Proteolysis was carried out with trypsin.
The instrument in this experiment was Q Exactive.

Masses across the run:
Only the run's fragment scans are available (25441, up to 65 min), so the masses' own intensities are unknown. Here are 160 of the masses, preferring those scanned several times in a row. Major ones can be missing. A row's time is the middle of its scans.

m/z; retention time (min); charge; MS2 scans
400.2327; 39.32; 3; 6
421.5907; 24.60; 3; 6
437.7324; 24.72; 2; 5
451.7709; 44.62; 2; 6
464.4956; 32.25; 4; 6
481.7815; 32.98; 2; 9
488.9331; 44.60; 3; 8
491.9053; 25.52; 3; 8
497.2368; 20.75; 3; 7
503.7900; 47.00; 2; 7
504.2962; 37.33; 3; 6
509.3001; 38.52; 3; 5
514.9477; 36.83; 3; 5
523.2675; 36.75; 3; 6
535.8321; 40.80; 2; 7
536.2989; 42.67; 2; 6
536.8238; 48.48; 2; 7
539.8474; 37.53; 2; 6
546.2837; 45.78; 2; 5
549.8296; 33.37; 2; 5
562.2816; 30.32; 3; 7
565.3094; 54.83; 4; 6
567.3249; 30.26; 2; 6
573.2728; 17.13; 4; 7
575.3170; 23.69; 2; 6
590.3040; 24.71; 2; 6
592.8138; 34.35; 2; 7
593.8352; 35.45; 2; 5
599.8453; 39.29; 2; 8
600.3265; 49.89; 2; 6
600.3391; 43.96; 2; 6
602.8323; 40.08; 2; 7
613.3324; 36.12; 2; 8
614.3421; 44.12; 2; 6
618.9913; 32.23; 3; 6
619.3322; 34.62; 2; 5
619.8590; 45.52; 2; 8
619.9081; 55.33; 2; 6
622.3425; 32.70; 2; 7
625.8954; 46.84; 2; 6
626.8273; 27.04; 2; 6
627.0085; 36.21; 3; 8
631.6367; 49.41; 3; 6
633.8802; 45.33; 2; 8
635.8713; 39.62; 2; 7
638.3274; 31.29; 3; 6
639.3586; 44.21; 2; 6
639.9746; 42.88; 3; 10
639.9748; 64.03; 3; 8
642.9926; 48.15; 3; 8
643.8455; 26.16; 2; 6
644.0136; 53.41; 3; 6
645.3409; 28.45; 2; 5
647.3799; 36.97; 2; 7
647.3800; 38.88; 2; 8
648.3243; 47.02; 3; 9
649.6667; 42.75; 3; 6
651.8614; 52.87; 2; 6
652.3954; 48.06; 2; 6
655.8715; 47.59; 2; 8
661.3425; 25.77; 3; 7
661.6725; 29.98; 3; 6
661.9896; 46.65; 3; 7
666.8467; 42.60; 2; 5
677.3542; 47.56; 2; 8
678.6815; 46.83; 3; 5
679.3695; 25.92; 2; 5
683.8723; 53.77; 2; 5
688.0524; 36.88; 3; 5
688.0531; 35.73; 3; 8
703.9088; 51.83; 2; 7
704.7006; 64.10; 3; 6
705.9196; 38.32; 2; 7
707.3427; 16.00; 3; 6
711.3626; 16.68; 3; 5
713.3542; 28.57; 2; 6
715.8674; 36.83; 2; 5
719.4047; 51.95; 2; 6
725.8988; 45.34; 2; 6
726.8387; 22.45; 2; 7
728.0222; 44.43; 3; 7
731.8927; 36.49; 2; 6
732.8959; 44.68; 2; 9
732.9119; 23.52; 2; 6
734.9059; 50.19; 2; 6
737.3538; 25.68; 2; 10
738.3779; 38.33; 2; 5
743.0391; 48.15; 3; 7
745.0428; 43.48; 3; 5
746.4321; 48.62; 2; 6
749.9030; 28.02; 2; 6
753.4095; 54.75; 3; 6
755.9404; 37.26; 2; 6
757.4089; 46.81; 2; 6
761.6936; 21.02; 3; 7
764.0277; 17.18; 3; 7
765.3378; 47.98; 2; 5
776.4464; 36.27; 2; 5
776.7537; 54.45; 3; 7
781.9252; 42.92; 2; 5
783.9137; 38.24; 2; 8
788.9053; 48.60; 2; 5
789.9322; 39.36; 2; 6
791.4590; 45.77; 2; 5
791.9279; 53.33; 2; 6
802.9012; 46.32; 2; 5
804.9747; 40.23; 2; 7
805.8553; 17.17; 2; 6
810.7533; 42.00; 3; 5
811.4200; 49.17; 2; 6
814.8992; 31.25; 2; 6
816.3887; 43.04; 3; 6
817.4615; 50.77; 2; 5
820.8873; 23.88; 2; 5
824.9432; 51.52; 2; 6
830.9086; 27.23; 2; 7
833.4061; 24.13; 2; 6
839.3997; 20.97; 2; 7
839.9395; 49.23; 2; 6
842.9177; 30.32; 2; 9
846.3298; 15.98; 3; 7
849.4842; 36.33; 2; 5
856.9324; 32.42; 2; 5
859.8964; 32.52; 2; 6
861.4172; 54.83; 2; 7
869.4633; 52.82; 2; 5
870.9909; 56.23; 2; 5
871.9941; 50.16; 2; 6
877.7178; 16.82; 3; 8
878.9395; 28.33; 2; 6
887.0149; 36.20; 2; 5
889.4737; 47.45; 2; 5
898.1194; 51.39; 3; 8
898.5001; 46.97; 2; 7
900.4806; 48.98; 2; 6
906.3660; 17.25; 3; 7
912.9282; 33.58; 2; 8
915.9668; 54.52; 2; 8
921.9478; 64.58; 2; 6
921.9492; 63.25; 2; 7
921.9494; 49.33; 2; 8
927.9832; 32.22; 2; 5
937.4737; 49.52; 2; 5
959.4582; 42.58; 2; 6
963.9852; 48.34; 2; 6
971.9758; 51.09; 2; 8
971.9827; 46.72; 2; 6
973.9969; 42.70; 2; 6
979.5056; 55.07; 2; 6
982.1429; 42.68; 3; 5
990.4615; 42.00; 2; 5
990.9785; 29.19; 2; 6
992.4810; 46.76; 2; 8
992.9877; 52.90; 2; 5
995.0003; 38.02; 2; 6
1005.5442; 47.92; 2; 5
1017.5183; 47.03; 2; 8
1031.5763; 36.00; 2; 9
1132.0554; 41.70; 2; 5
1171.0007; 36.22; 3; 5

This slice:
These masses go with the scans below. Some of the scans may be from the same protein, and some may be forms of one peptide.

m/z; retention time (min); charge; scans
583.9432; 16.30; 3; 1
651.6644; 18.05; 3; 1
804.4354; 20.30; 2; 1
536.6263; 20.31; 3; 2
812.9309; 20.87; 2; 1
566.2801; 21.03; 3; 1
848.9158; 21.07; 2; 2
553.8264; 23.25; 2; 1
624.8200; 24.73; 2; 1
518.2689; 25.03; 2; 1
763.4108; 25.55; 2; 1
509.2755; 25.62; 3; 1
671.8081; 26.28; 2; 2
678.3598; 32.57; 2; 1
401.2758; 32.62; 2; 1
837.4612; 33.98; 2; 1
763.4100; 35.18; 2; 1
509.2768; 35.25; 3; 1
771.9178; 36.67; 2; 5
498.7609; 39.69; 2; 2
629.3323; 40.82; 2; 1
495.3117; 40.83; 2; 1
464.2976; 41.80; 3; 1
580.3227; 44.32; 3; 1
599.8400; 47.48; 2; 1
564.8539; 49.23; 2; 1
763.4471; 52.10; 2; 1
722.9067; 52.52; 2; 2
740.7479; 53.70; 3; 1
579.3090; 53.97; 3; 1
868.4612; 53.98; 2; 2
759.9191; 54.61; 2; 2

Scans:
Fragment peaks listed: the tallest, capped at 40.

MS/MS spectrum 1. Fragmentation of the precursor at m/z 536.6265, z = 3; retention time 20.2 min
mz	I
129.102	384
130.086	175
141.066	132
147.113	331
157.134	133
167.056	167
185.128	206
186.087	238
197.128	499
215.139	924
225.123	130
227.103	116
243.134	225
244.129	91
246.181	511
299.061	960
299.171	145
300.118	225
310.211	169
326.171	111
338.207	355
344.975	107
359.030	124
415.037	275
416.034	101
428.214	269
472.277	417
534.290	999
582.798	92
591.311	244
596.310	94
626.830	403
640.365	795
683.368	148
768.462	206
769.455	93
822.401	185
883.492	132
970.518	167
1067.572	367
Candidates, best first: not identified

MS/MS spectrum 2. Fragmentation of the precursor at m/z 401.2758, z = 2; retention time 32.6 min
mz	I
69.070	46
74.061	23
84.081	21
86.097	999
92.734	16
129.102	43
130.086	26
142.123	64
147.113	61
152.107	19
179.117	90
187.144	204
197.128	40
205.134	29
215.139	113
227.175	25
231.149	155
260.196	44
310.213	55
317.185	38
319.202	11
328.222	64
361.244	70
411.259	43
Candidates, best first:
  ITLLTIK - 0.98
What each peak is: immonium L/I (86.097); a2 (187.144); b2 (215.139); y3 (361.244); b3 (328.222); y1 (147.113); b3-H2O (310.213); y2 (260.196); y1-H2O (129.102); b2-H2O (197.128); y1-NH3 (130.086); internal-LL (227.175); immonium T (74.061); immonium K-NH3 (84.081)

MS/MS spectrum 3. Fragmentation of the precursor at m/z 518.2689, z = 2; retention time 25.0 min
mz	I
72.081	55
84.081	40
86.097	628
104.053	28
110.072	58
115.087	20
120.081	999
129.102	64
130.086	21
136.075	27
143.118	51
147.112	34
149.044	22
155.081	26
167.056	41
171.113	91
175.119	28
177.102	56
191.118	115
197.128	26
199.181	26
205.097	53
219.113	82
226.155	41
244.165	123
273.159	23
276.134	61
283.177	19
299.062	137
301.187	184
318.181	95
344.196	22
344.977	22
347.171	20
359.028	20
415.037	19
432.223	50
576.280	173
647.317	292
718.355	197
Candidates, best first:
  LGFAAGSMGPK - 0.99
What each peak is: immonium F (120.081); immonium L/I (86.097); y7 (647.317); y8 (718.355); y3 (301.187); y6 (576.280); y2 (244.165); internal-FA-CO (191.118); b3 (318.181); b2 (171.113); internal-FA (219.113); y1-H2O (129.102); internal-GFA (276.134); internal-GF-CO (177.102); internal-GF (205.097); a2 (143.118); y4 (432.223); y2-H2O (226.155); immonium K-NH3 (84.081); y1 (147.112); immonium M (104.053); internal-GP (155.081); y1-NH3 (130.086); internal-GFAA (347.171); y3-H2O (283.177)

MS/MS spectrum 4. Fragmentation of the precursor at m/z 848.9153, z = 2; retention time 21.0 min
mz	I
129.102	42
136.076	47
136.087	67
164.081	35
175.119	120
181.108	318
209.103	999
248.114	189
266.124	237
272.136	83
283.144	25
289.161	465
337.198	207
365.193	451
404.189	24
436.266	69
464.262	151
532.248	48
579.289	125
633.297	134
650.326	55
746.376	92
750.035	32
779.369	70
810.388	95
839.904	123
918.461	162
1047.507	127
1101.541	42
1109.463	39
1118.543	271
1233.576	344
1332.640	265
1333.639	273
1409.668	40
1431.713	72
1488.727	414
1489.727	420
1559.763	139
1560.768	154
Candidates, best first: no confident match

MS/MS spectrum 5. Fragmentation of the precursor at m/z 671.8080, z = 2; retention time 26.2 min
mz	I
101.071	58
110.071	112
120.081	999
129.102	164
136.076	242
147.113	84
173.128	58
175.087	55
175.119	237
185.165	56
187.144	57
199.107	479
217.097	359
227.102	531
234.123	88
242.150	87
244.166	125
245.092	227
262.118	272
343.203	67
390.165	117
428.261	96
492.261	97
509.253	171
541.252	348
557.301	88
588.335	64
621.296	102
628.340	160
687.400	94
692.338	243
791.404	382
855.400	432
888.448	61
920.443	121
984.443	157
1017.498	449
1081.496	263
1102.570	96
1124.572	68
Candidates, best first:
  FNPEYAEM(ox)GLR - 0.99
What each peak is: immonium F (120.081); internal-PE (227.102); internal-PE-CO (199.107); y9-CH4SO (1017.498); y7 (855.400); y7-CH4SO (791.404); y9^2 (541.252); b2 (262.118); y9 (1081.496); y6 (692.338); immonium Y (136.076); y1 (175.119); b2-NH3 (245.092); y9-CH4SO^2 (509.253); y6-CH4SO (628.340); y8 (984.443); y8-CH4SO (920.443); internal-PEY (390.165); y5 (621.296); y4 (492.261); y4-CH4SO (428.261); y5-CH4SO (557.301); a2 (234.123)

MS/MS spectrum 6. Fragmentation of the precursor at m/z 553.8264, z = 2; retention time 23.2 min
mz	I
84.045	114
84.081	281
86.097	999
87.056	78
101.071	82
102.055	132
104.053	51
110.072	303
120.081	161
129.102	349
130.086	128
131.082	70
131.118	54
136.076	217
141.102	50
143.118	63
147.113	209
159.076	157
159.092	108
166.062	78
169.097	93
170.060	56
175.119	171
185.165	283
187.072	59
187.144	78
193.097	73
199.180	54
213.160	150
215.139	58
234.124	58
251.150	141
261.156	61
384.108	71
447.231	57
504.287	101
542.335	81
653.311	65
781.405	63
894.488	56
Candidates, best first:
  VLLKDDLYK - 0.99
What each peak is: immonium L/I (86.097); y1-H2O (129.102); a2 (185.165); immonium K-NH3 (84.081); immonium Y (136.076); y1 (147.113); b2 (213.160); y1-NH3 (130.086); y8^2 (504.287); y5 (653.311); y6 (781.405); y7 (894.488)

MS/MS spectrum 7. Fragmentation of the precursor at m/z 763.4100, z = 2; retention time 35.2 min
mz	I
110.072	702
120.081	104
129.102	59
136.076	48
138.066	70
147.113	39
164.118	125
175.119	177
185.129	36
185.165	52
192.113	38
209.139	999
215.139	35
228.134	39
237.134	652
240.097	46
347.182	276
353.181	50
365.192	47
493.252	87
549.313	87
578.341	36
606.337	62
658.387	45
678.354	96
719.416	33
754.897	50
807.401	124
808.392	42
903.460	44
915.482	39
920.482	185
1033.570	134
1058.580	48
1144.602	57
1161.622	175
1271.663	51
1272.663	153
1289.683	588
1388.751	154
Candidates, best first:
  HVQQLLEENFLR - 0.99
What each peak is: a2 (209.139); immonium H (110.072); b2 (237.134); y10 (1289.683); b3-H2O (347.182); y7 (920.482); y1 (175.119); y9 (1161.622); y11 (1388.751); y10-NH3 (1272.663); y8 (1033.570); y6 (807.401); immonium F (120.081); y5 (678.354); b4 (493.252); y4 (549.313); b5 (606.337); y9-NH3 (1144.602); y10-H2O (1271.663); precursor-NH3^2 (754.897); b3 (365.192); y7-NH3 (903.460); internal-VQ (228.134); a5 (578.341); b6 (719.416)

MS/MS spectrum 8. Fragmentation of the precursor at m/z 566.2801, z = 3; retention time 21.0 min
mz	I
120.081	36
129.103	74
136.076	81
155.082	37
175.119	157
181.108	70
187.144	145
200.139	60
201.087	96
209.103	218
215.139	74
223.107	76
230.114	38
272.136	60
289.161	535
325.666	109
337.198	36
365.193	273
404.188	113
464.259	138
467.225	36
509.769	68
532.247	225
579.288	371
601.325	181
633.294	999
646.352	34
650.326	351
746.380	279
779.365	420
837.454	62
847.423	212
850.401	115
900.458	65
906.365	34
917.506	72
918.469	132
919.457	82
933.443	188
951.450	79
Candidates, best first: not identified

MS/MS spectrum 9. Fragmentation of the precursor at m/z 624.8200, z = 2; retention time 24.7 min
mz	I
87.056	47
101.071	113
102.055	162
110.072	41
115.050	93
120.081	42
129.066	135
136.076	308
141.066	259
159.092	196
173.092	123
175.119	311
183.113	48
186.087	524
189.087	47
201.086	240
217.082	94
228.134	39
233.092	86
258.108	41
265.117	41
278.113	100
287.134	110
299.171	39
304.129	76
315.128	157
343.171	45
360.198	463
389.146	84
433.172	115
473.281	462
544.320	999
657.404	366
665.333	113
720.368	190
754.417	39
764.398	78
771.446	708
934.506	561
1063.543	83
Candidates, best first:
  GGAEYNLALGQR - 0.99
What each peak is: y5 (544.320); y7 (771.446); y8 (934.506); b3 (186.087); y3 (360.198); y4 (473.281); y6 (657.404); y1 (175.119); immonium Y (136.076); internal-AE (201.086); immonium E (102.055); b4 (315.128); internal-GA (129.066); internal-AE-CO (173.092); immonium Q (101.071); a4 (287.134); internal-YN (278.113); b2 (115.050); y9 (1063.543); a2 (87.056); y3-NH3 (343.171); internal-GAE (258.108); internal-NL (228.134); internal-NLA (299.171); y7-NH3 (754.417)

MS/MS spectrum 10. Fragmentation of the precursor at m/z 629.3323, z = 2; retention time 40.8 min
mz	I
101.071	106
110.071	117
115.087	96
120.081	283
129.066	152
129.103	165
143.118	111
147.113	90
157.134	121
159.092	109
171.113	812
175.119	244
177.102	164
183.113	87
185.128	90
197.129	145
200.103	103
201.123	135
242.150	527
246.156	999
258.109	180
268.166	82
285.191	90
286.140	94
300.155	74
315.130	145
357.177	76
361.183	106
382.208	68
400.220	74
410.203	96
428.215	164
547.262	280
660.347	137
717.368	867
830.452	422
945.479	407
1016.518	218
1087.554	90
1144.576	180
Candidates, best first:
  LGAADLGIWDAR - 0.99
What each peak is: y2 (246.156); y6 (717.368); b2 (171.113); b3 (242.150); y7 (830.452); y8 (945.479); y4 (547.262); y1 (175.119); y9 (1016.518); internal-AAD (258.109); y11 (1144.576); b5 (428.215); internal-GA (129.066); internal-GAAD (315.130); y5 (660.347); a2 (143.118); immonium W (159.092); internal-GA-CO (101.071); y3 (361.183); internal-GAA (200.103); b5-H2O (410.203); internal-DLG (286.140); y10 (1087.554); internal-ADLG (357.177); a5 (400.220); internal-ADL (300.155)

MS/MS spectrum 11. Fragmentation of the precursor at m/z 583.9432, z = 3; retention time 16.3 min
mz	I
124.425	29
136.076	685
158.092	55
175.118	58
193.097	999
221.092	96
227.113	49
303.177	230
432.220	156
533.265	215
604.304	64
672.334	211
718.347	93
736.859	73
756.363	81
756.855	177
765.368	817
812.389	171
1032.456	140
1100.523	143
Candidates, best first:
  GYGESRPVADNATEAGR - 0.99
What each peak is: a2 (193.097); y15^2 (765.368); immonium Y (136.076); y3 (303.177); y5 (533.265); y13^2 (672.334); y15-NH3^2 (756.855); y4 (432.220); y11 (1100.523); b2 (221.092); y7 (718.347); y15-H2O^2 (756.363); y14^2 (736.859); y6 (604.304); y1 (175.118); y1-NH3 (158.092)

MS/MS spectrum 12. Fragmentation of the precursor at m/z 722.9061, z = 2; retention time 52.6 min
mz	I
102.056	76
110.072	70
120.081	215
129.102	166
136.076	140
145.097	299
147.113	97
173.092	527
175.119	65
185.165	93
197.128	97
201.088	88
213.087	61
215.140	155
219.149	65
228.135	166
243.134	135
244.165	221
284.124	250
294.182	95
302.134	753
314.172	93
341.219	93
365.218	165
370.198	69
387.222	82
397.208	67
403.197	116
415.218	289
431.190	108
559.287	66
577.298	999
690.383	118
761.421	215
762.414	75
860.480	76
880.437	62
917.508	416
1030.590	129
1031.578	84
Candidates, best first:
  TAELLGVAIPDAFK - 0.99
What each peak is: y5 (577.298); b3 (302.134); b2 (173.092); y9 (917.508); a2 (145.097); b4 (415.218); b3-H2O (284.124); immonium F (120.081); y7 (761.421); internal-GVA (228.135); y1-H2O (129.102); y3 (365.218); internal-EL-CO (215.140); internal-EL (243.134); y10 (1030.590); y6 (690.383); internal-PDAF (431.190); y1 (147.113); y2 (294.182); internal-LGVA (341.219); internal-AEL (314.172); internal-AE (201.088); a4 (387.222); immonium E (102.056); y8 (860.480); b4-H2O (397.208); y5-H2O (559.287); internal-PD (213.087)

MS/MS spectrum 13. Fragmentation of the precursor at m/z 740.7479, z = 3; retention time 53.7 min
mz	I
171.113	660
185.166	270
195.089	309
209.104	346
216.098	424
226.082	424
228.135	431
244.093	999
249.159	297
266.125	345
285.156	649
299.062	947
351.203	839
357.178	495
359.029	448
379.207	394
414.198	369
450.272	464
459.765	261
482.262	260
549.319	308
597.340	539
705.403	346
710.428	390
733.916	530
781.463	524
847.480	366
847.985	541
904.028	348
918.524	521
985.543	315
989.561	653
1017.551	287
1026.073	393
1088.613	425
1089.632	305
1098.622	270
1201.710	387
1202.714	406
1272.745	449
Candidates, best first:
  GINELNIGHALVAHALFVGFK - 0.99
What each peak is: internal-NE (244.093); y3 (351.203); b2 (171.113); y9 (989.561); b3 (285.156); y16^2+i (847.985); y5 (597.340); y14^2 (733.916); y7 (781.463); y8 (918.524); internal-INE (357.178); y4 (450.272); y12 (1272.745); internal-IN (228.135); y10 (1088.613); internal-NE-CO (216.098); internal-NE-H2O (226.082); y11+i (1202.714); internal-IGHA (379.207); y6 (710.428); y11 (1201.710); b4 (414.198); y16^2 (847.480); y17^2 (904.028); internal-HA (209.104); y13^2 (705.403); internal-GHA (266.125); internal-GH (195.089); y8^2 (459.765)

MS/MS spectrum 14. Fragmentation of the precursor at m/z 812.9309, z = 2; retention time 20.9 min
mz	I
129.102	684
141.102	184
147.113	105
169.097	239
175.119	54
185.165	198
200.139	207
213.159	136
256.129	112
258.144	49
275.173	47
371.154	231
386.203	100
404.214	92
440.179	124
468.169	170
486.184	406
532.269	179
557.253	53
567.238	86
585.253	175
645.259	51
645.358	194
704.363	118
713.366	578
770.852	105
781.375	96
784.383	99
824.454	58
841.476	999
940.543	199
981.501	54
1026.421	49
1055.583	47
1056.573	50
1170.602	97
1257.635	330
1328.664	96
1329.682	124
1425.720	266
Candidates, best first:
  AKPASDDVPVLQEQK - 0.99
What each peak is: y7 (841.476); y1-H2O (129.102); y13^2 (713.366); internal-PASDD (486.184); y11 (1257.635); y13 (1425.720); internal-PA (169.097); internal-PASD (371.154); b2 (200.139); y8 (940.543); internal-VL-CO (185.165); y5 (645.358); internal-PA-CO (141.102); y4 (532.269); internal-PASDDV (585.253); internal-VL (213.159); y13-H2O^2 (704.363); internal-PAS (256.129); y1 (147.113); y3-H2O (386.203); b8 (784.383); y10 (1170.602); y12 (1328.664); y3 (404.214); y7-NH3 (824.454); y2-NH3 (258.144); y2 (275.173); y9 (1055.583)

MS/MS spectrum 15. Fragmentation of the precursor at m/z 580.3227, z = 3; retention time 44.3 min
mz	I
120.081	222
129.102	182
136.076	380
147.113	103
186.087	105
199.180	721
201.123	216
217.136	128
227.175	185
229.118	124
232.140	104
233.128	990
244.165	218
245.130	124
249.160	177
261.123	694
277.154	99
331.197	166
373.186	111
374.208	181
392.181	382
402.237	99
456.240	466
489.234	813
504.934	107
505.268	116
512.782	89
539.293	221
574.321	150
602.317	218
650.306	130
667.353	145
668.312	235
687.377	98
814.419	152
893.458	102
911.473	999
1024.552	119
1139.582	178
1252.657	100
Candidates, best first:
  ILPYLDIPFQHASPK - 0.99
What each peak is: y8 (911.473); internal-PY-CO (233.128); internal-PYLD (489.234); a2 (199.180); internal-PY (261.123); y8^2 (456.240); internal-YLD (392.181); immonium Y (136.076); internal-PFQHAS (668.312); immonium F (120.081); y5 (539.293); y2 (244.165); internal-PYLDI (602.317); internal-LD-CO (201.123); b2 (227.175); y1-H2O (129.102); internal-LPY (374.208); y10 (1139.582); internal-YL-CO (249.160); y3 (331.197); y7 (814.419); precursor-H2O^3 (574.321); y6 (667.353); internal-LD (229.118); internal-PF (245.130); y9 (1024.552); internal-YLDI (505.268); internal-PFQ (373.186); y13^3 (504.934); y1 (147.113); y8-H2O (893.458); y11 (1252.657); y4 (402.237); internal-YL (277.154); y9^2 (512.782)

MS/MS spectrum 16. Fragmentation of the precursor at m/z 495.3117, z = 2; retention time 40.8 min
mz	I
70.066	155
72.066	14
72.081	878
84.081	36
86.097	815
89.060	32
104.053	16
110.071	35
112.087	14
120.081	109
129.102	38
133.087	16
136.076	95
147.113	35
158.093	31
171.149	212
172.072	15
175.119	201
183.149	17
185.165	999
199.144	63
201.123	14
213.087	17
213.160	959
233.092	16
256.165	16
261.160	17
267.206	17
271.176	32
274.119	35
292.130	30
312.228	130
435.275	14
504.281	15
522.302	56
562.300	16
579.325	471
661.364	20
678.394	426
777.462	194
Candidates, best first:
  VLVVGSFLR - 0.99
What each peak is: a2 (185.165); b2 (213.160); immonium V (72.081); immonium L/I (86.097); y5 (579.325); y6 (678.394); internal-VV-CO (171.149); y1 (175.119); y7 (777.462); b3 (312.228); immonium F (120.081); internal-VV (199.144); y4 (522.302); internal-GSF-H2O (274.119); y2-NH3 (271.176); y1-NH3 (158.093); internal-GSF (292.130); y6-NH3 (661.364); internal-FL (261.160); y5-NH3 (562.300); internal-VVG (256.165); y3 (435.275); immonium R-NH3 (112.087)

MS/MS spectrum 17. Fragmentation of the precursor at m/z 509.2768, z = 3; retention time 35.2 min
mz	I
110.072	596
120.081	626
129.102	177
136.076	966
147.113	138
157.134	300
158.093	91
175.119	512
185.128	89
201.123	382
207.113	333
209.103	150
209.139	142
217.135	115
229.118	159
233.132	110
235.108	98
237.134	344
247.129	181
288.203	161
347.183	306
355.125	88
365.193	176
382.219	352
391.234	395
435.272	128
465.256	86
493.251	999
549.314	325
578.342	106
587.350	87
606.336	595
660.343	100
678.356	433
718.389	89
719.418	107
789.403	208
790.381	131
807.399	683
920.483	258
Same neutral mass as scan 7, at another charge and at about the same time. Shared peaks include scan 7's b4, b5, b6, y1, y4, y5, y6 and y7.
Candidates, best first:
  HVQQLLEENFLR - 0.99
What each peak is: b4 (493.251); y6 (807.399); immonium F (120.081); immonium H (110.072); b5 (606.336); y1 (175.119); y5 (678.356); b2 (237.134); y4 (549.314); b3-H2O (347.183); y7 (920.483); b4^2 (247.129); b3 (365.193); y2 (288.203); a2 (209.139); y3 (435.272); b6 (719.418); a5 (578.342); y5-H2O (660.343); y1-NH3 (158.093); a4 (465.256)

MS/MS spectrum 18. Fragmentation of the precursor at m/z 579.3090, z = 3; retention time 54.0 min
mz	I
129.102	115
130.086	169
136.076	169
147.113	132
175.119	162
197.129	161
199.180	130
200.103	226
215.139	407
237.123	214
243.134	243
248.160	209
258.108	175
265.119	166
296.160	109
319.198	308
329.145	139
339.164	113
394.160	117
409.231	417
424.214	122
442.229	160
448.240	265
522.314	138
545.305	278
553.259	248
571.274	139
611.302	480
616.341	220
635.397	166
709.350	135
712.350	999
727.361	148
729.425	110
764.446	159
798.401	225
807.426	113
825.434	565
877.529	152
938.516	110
Candidates, best first:
  ELAQEVGALLTYEATK - 0.99
What each peak is: y6 (712.350); y7 (825.434); y5 (611.302); a2 (215.139); y3 (319.198); y4 (448.240); b5-H2O (553.259); b2 (243.134); internal-AQ (200.103); b8 (798.401); internal-TY-CO (237.123); y2 (248.160); internal-QE (258.108); immonium Y (136.076); y1-NH3 (130.086); internal-TY (265.119); b4 (442.229); b7 (727.361); b5 (571.274); internal-AQE (329.145); b7-H2O (709.350); y1 (147.113); b4-H2O (424.214); internal-TYE (394.160); y1-H2O (129.102); y7-H2O (807.426); y8 (938.516); b3-H2O (296.160)

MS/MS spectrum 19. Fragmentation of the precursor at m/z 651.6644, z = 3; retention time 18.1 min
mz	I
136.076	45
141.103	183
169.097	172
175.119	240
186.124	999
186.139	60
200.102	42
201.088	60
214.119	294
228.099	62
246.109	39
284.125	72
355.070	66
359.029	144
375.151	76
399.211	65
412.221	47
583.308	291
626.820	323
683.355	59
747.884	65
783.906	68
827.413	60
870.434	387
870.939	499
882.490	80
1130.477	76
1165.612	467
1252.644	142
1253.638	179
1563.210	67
Candidates, best first:
  NVSSAELSPADKNQISHR - 0.90
What each peak is: a2 (186.124); y16^2+i (870.939); y10 (1165.612); y16^2 (870.434); y11^2 (626.820); b2 (214.119); y10^2 (583.308); y1 (175.119); internal-PA-CO (141.103); y11+i (1253.638); internal-PA (169.097); y11 (1252.644); y7 (882.490); internal-SSAE (375.151); b3-NH3 (284.125); y13^2 (747.884); y3 (399.211); internal-SSA-H2O (228.099); internal-AE (201.088); y12^2 (683.355); internal-PADK (412.221); internal-SSA (246.109)

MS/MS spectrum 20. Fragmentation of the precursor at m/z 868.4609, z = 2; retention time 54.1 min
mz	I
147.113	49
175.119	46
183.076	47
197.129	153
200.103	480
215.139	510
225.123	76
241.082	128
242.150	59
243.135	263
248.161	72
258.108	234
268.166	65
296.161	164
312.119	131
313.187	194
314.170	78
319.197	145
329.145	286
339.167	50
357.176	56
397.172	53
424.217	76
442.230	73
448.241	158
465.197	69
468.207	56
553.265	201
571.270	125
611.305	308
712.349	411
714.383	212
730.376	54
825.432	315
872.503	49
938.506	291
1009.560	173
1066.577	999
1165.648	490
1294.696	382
Same neutral mass as scan 18, in a different charge state and at about the same time. Recurring here: that scan's y1, y2, y3, y4, y5, y6, y7 and y8.
Candidates, best first:
  ELAQEVGALLTYEATK - 0.99
What each peak is: y10 (1066.577); a2 (215.139); y11 (1165.648); internal-AQ (200.103); y6 (712.349); y12 (1294.696); y7 (825.432); y5 (611.305); y8 (938.506); internal-AQE (329.145); b2 (243.135); internal-QE (258.108); b5-H2O (553.265); internal-LAQ (313.187); y9 (1009.560); b3-H2O (296.161); y4 (448.241); y3 (319.197); b5 (571.270); b3 (314.170); b4-H2O (424.217); b2-H2O (225.123); b4 (442.230); y2 (248.161); internal-TYEA (465.197); internal-GAL (242.150); internal-QEV (357.176); internal-QEV-H2O (339.167); y1 (147.113)

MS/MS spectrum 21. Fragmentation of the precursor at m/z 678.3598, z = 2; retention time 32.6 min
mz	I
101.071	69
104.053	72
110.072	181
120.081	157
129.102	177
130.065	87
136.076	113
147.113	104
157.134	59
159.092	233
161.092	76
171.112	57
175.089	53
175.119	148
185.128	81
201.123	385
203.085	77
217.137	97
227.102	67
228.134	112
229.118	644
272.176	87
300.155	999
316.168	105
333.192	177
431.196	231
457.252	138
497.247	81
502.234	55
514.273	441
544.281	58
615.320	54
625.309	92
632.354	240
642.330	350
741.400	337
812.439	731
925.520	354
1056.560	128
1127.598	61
Candidates, best first: unidentified

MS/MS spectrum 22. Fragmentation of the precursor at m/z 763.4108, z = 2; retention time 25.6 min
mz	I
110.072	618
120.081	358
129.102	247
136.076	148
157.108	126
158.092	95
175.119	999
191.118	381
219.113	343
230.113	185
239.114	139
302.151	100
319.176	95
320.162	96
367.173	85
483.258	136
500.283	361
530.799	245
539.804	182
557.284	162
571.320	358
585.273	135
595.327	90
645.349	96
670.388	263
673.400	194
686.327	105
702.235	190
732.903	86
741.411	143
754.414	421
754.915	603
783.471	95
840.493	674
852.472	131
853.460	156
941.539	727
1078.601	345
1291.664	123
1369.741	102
Candidates, best first:
  AFTQHTGLVAPLDR - 0.99
What each peak is: y1 (175.119); y9 (941.539); y8 (840.493); immonium H (110.072); a2 (191.118); y4 (500.283); immonium F (120.081); y5 (571.320); y10 (1078.601); b2 (219.113); y6 (670.388); y10-H2O^2 (530.799); internal-TQ (230.113); y10^2 (539.804); a5 (557.284); internal-HT (239.114); y4-NH3 (483.258); b5 (585.273); y1-H2O (157.108); b6 (686.327); b3-H2O (302.151); b3 (320.162); y12-H2O^2 (645.349); y7 (783.471); y1-NH3 (158.092); internal-TQH (367.173)

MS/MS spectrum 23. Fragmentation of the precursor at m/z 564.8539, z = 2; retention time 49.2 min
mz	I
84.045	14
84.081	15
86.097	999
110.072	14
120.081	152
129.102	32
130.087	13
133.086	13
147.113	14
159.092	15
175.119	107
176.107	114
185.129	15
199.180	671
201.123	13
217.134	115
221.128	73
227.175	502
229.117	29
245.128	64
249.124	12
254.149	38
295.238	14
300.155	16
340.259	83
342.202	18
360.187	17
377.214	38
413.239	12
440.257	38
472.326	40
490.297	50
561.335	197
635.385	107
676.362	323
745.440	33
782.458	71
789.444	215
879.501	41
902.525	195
Candidates, best first:
  LLLIDALTTR - 0.99
What each peak is: immonium L/I (86.097); a2 (199.180); b2 (227.175); y6 (676.362); y7 (789.444); y5 (561.335); y8 (902.525); y1 (175.119); b3 (340.259); y4 (490.297); y3 (377.214); internal-ID (229.117); internal-LID (342.202); y3-NH3 (360.187); internal-IDA (300.155); internal-AL (185.129); internal-ID-CO (201.123); internal-LIDA (413.239)

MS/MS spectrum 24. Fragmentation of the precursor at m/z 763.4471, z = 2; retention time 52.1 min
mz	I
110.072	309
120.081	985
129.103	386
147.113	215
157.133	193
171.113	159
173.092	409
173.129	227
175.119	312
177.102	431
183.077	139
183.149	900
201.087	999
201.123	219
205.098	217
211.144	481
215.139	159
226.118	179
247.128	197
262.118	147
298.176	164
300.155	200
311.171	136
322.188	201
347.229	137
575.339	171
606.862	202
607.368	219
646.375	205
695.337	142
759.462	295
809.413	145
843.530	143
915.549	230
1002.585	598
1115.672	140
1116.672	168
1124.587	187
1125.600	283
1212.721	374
Candidates, best first:
  AELPLSGVLALDTVK - 0.99
What each peak is: b2 (201.087); y10 (1002.585); a2 (173.092); y1-H2O (129.103); y12 (1212.721); y7 (759.462); y9 (915.549); y12^2+i (607.368); y1 (147.113); y6 (646.375); y12^2 (606.862); internal-ALD (300.155); y5 (575.339); y11+i (1116.672); internal-PLS (298.176); y11 (1115.672); b2-H2O (183.077); y3 (347.229)

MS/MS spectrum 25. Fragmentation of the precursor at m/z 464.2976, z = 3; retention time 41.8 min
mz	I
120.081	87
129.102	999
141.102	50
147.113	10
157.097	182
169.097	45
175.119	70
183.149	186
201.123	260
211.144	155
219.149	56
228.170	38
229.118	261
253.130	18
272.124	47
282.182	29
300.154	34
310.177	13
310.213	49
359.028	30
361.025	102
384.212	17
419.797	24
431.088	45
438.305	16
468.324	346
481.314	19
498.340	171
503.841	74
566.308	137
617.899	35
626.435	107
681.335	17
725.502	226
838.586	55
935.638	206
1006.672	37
Candidates, best first:
  GVDLAPIVKPLLR - 0.50
  GVDLAPLVKPLLR - 0.50
Leucine and isoleucine cannot be told apart here.
What each peak is (best match): a2 (129.102); y8^2 (468.324); internal-DL (229.118); internal-DL-CO (201.123); y6 (725.502); y8 (935.638); internal-PI-CO (183.149); b2 (157.097); y4 (498.340); internal-PI (211.144); y5 (626.435); y9^2 (503.841); y1 (175.119); y7 (838.586); internal-AP-CO (141.102); internal-PIV (310.213); b3 (272.124); internal-AP (169.097); internal-VK (228.170); y9 (1006.672); y11^2 (617.899); internal-DLA (300.154); internal-LAP (282.182); y7^2 (419.797); y4-NH3 (481.314); internal-PIVK (438.305)

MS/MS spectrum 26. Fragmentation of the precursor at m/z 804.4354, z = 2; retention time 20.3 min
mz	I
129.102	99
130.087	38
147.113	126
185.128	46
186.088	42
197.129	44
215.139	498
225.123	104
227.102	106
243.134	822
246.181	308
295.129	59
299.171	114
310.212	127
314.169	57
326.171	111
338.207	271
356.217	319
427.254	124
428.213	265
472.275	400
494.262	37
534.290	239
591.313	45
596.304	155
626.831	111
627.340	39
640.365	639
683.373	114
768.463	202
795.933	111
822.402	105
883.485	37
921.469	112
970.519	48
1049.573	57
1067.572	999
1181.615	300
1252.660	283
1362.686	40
Candidates, best first: unknown

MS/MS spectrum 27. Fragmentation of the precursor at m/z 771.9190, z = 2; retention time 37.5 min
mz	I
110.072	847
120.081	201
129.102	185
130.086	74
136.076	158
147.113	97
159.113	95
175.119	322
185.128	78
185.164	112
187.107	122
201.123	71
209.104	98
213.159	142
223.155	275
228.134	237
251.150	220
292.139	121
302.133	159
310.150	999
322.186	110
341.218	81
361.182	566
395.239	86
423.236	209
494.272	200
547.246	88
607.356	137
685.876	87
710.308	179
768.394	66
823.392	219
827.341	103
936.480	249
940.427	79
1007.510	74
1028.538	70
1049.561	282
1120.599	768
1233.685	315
Candidates, best first:
  TAHIALLLYADGER - 0.99
What each peak is: b3 (310.150); immonium H (110.072); y10 (1120.599); y3 (361.182); y1 (175.119); y11 (1233.685); y9 (1049.561); internal-HI-CO (223.155); y8 (936.480); internal-HI (251.150); y7 (823.392); b4 (423.236); b5 (494.272); y6 (710.308); immonium Y (136.076); b6 (607.356); b3-H2O (292.139); internal-AHI (322.186); internal-AH (209.104); y5 (547.246); y12^2 (685.876); a4 (395.239); internal-IA (185.128)

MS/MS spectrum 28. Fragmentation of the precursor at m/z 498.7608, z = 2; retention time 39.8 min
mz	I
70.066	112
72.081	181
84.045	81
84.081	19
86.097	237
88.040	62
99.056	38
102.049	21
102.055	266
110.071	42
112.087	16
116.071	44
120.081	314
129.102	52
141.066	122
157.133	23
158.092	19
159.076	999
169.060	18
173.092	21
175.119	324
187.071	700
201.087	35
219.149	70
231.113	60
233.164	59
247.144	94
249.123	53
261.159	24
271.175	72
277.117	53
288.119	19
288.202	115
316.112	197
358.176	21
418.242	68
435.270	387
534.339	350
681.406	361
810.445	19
Candidates, best first:
  DAEFVFIR - 0.99
What each peak is: a2 (159.076); b2 (187.071); y3 (435.270); y5 (681.406); y4 (534.339); y1 (175.119); immonium F (120.081); immonium E (102.055); immonium L/I (86.097); b3 (316.112); immonium V (72.081); y2 (288.202); internal-FV (247.144); immonium E-H2O (84.045); y2-NH3 (271.175); internal-FV-CO (219.149); y3-NH3 (418.242); a1 (88.040); internal-FI-CO (233.164); internal-EF-CO (249.123); internal-EF (277.117); internal-AE (201.087); internal-FI (261.159); internal-AE-CO (173.092); a3 (288.119); y6 (810.445); y1-NH3 (158.092); b2-H2O (169.060); immonium R-NH3 (112.087)

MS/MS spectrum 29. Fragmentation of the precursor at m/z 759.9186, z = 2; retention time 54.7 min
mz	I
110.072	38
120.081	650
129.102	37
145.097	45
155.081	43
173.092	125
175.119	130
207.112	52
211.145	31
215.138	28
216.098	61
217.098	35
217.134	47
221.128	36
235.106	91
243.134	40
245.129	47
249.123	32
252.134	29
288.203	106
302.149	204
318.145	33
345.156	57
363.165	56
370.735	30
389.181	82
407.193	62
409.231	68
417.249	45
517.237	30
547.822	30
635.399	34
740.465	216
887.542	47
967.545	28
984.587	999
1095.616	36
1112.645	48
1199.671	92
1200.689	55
Candidates, best first:
  ATFSQPFPLLELR - 0.99
What each peak is: y8 (984.587); immonium F (120.081); y6 (740.465); b3-H2O (302.149); y1 (175.119); b2 (173.092); y2 (288.203); y10 (1199.671); internal-FS (235.106); b4-H2O (389.181); b4 (407.193); internal-SQ (216.098); internal-FSQ-H2O (345.156); internal-FSQ (363.165); internal-FS-CO (207.112); y9 (1112.645); internal-PF-CO (217.134); internal-PF (245.129); y7 (887.542); y3 (417.249); a2 (145.097); b2-H2O (155.081); internal-LE (243.134); y9-NH3 (1095.616); internal-TF-CO (221.128); internal-FS-H2O (217.098); internal-TF (249.123); internal-PL (211.145); b5-H2O (517.237); y9-H2O^2 (547.822); y6^2 (370.735); internal-LE-CO (215.138)

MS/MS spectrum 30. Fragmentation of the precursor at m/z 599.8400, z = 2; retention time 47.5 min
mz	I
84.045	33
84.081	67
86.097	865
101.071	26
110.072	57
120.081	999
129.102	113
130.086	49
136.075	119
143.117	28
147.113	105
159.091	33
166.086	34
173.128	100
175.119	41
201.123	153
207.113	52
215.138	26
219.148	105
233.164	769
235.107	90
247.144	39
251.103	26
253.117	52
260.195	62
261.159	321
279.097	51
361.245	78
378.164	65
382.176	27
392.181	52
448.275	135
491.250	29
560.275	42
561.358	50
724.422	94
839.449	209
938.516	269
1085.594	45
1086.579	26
Candidates, best first:
  LFVDYLSTLK - 0.99
What each peak is: immonium F (120.081); immonium L/I (86.097); a2 (233.164); b2 (261.159); y8 (938.516); y7 (839.449); internal-LS (201.123); y4 (448.275); immonium Y (136.075); y1-H2O (129.102); y1 (147.113); internal-FV-CO (219.148); internal-LS-CO (173.128); y6 (724.422); y3 (361.245); immonium K-NH3 (84.081); internal-VDY (378.164); y2 (260.195); internal-DYL (392.181); internal-DY (279.097); y5 (561.358); y1-NH3 (130.086); y9 (1085.594); internal-FV (247.144); internal-VDYL (491.250); internal-TL (215.138); internal-DY-CO (251.103)

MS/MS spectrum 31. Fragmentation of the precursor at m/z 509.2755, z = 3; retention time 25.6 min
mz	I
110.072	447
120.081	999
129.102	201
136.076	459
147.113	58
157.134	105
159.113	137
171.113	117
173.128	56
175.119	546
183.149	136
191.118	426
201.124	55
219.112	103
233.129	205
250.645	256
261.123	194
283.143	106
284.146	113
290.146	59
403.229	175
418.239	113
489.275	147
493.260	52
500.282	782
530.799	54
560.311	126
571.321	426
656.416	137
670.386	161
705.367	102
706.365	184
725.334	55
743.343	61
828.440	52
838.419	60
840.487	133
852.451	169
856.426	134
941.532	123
Same neutral mass as scan 22, at another charge and at about the same time. The peaks in common include scan 22's b2, y1, y4, y5, y6, y8 and y9.
Candidates, best first:
  AFTQHTGLVAPLDR - 0.99
What each peak is: immonium F (120.081); y4 (500.282); y1 (175.119); immonium H (110.072); a2 (191.118); y5 (571.321); y4^2 (250.645); y3 (403.229); y6 (670.386); b8 (856.426); y8 (840.487); y9 (941.532); internal-GL (171.113); b2 (219.112); b7 (743.343); b8-H2O (838.419); y2 (290.146); b7-H2O (725.334); y10-H2O^2 (530.799); a8 (828.440)

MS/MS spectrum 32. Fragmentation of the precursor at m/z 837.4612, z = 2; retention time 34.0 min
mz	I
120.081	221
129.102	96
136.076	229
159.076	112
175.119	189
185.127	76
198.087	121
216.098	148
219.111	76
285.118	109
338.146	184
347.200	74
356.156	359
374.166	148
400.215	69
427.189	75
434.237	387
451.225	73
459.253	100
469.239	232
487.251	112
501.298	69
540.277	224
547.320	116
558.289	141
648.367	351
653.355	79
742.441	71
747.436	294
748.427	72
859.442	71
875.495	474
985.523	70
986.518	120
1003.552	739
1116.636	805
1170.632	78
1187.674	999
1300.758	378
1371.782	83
Candidates, best first:
  AAGGALN(deam)LQQVTISATR with an M+2 precursor - 0.75
  AAGGALNLQQVTISATR with an M+3 precursor - 0.10
A deamidated peptide is hard to tell from a heavier isotope of the unmodified one.
What each peak is (best match): y10 (1116.636); y9 (1003.552); y8 (875.495); y4 (434.237); y6 (648.367); y7 (747.436); y1 (175.119); y9-NH3 (986.518); y5 (547.320); internal-SA (159.076); internal-AL (185.127); y3 (347.200)

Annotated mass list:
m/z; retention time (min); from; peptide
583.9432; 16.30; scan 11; GYGESRPVADNATEAGR
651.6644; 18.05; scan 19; NVSSAELSPADKNQISHR
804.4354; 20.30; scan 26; unlabelled
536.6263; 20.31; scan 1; unlabelled
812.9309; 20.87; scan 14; AKPASDDVPVLQEQK
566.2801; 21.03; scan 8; unlabelled
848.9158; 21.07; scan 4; unlabelled
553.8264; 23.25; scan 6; VLLKDDLYK
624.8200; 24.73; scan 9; GGAEYNLALGQR
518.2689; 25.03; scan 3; LGFAAGSMGPK
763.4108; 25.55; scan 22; AFTQHTGLVAPLDR
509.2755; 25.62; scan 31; AFTQHTGLVAPLDR
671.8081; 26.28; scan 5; FNPEYAEM(ox)GLR
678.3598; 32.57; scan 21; unlabelled
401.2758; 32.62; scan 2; ITLLTIK
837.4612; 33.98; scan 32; AAGGALN(deam)LQQVTISATR with an M+2 precursor (uncertain)
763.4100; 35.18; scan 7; HVQQLLEENFLR
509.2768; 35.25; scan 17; HVQQLLEENFLR
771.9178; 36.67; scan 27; TAHIALLLYADGER
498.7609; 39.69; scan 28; DAEFVFIR
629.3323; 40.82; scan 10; LGAADLGIWDAR
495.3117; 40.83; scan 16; VLVVGSFLR
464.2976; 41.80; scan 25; GVDLAPIVKPLLR (I or L uncertain)
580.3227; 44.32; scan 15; ILPYLDIPFQHASPK
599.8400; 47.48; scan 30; LFVDYLSTLK
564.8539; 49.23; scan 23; LLLIDALTTR
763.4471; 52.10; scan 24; AELPLSGVLALDTVK
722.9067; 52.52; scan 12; TAELLGVAIPDAFK
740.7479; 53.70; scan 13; GINELNIGHALVAHALFVGFK
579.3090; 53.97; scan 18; ELAQEVGALLTYEATK
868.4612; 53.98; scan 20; ELAQEVGALLTYEATK
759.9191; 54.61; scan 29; ATFSQPFPLLELR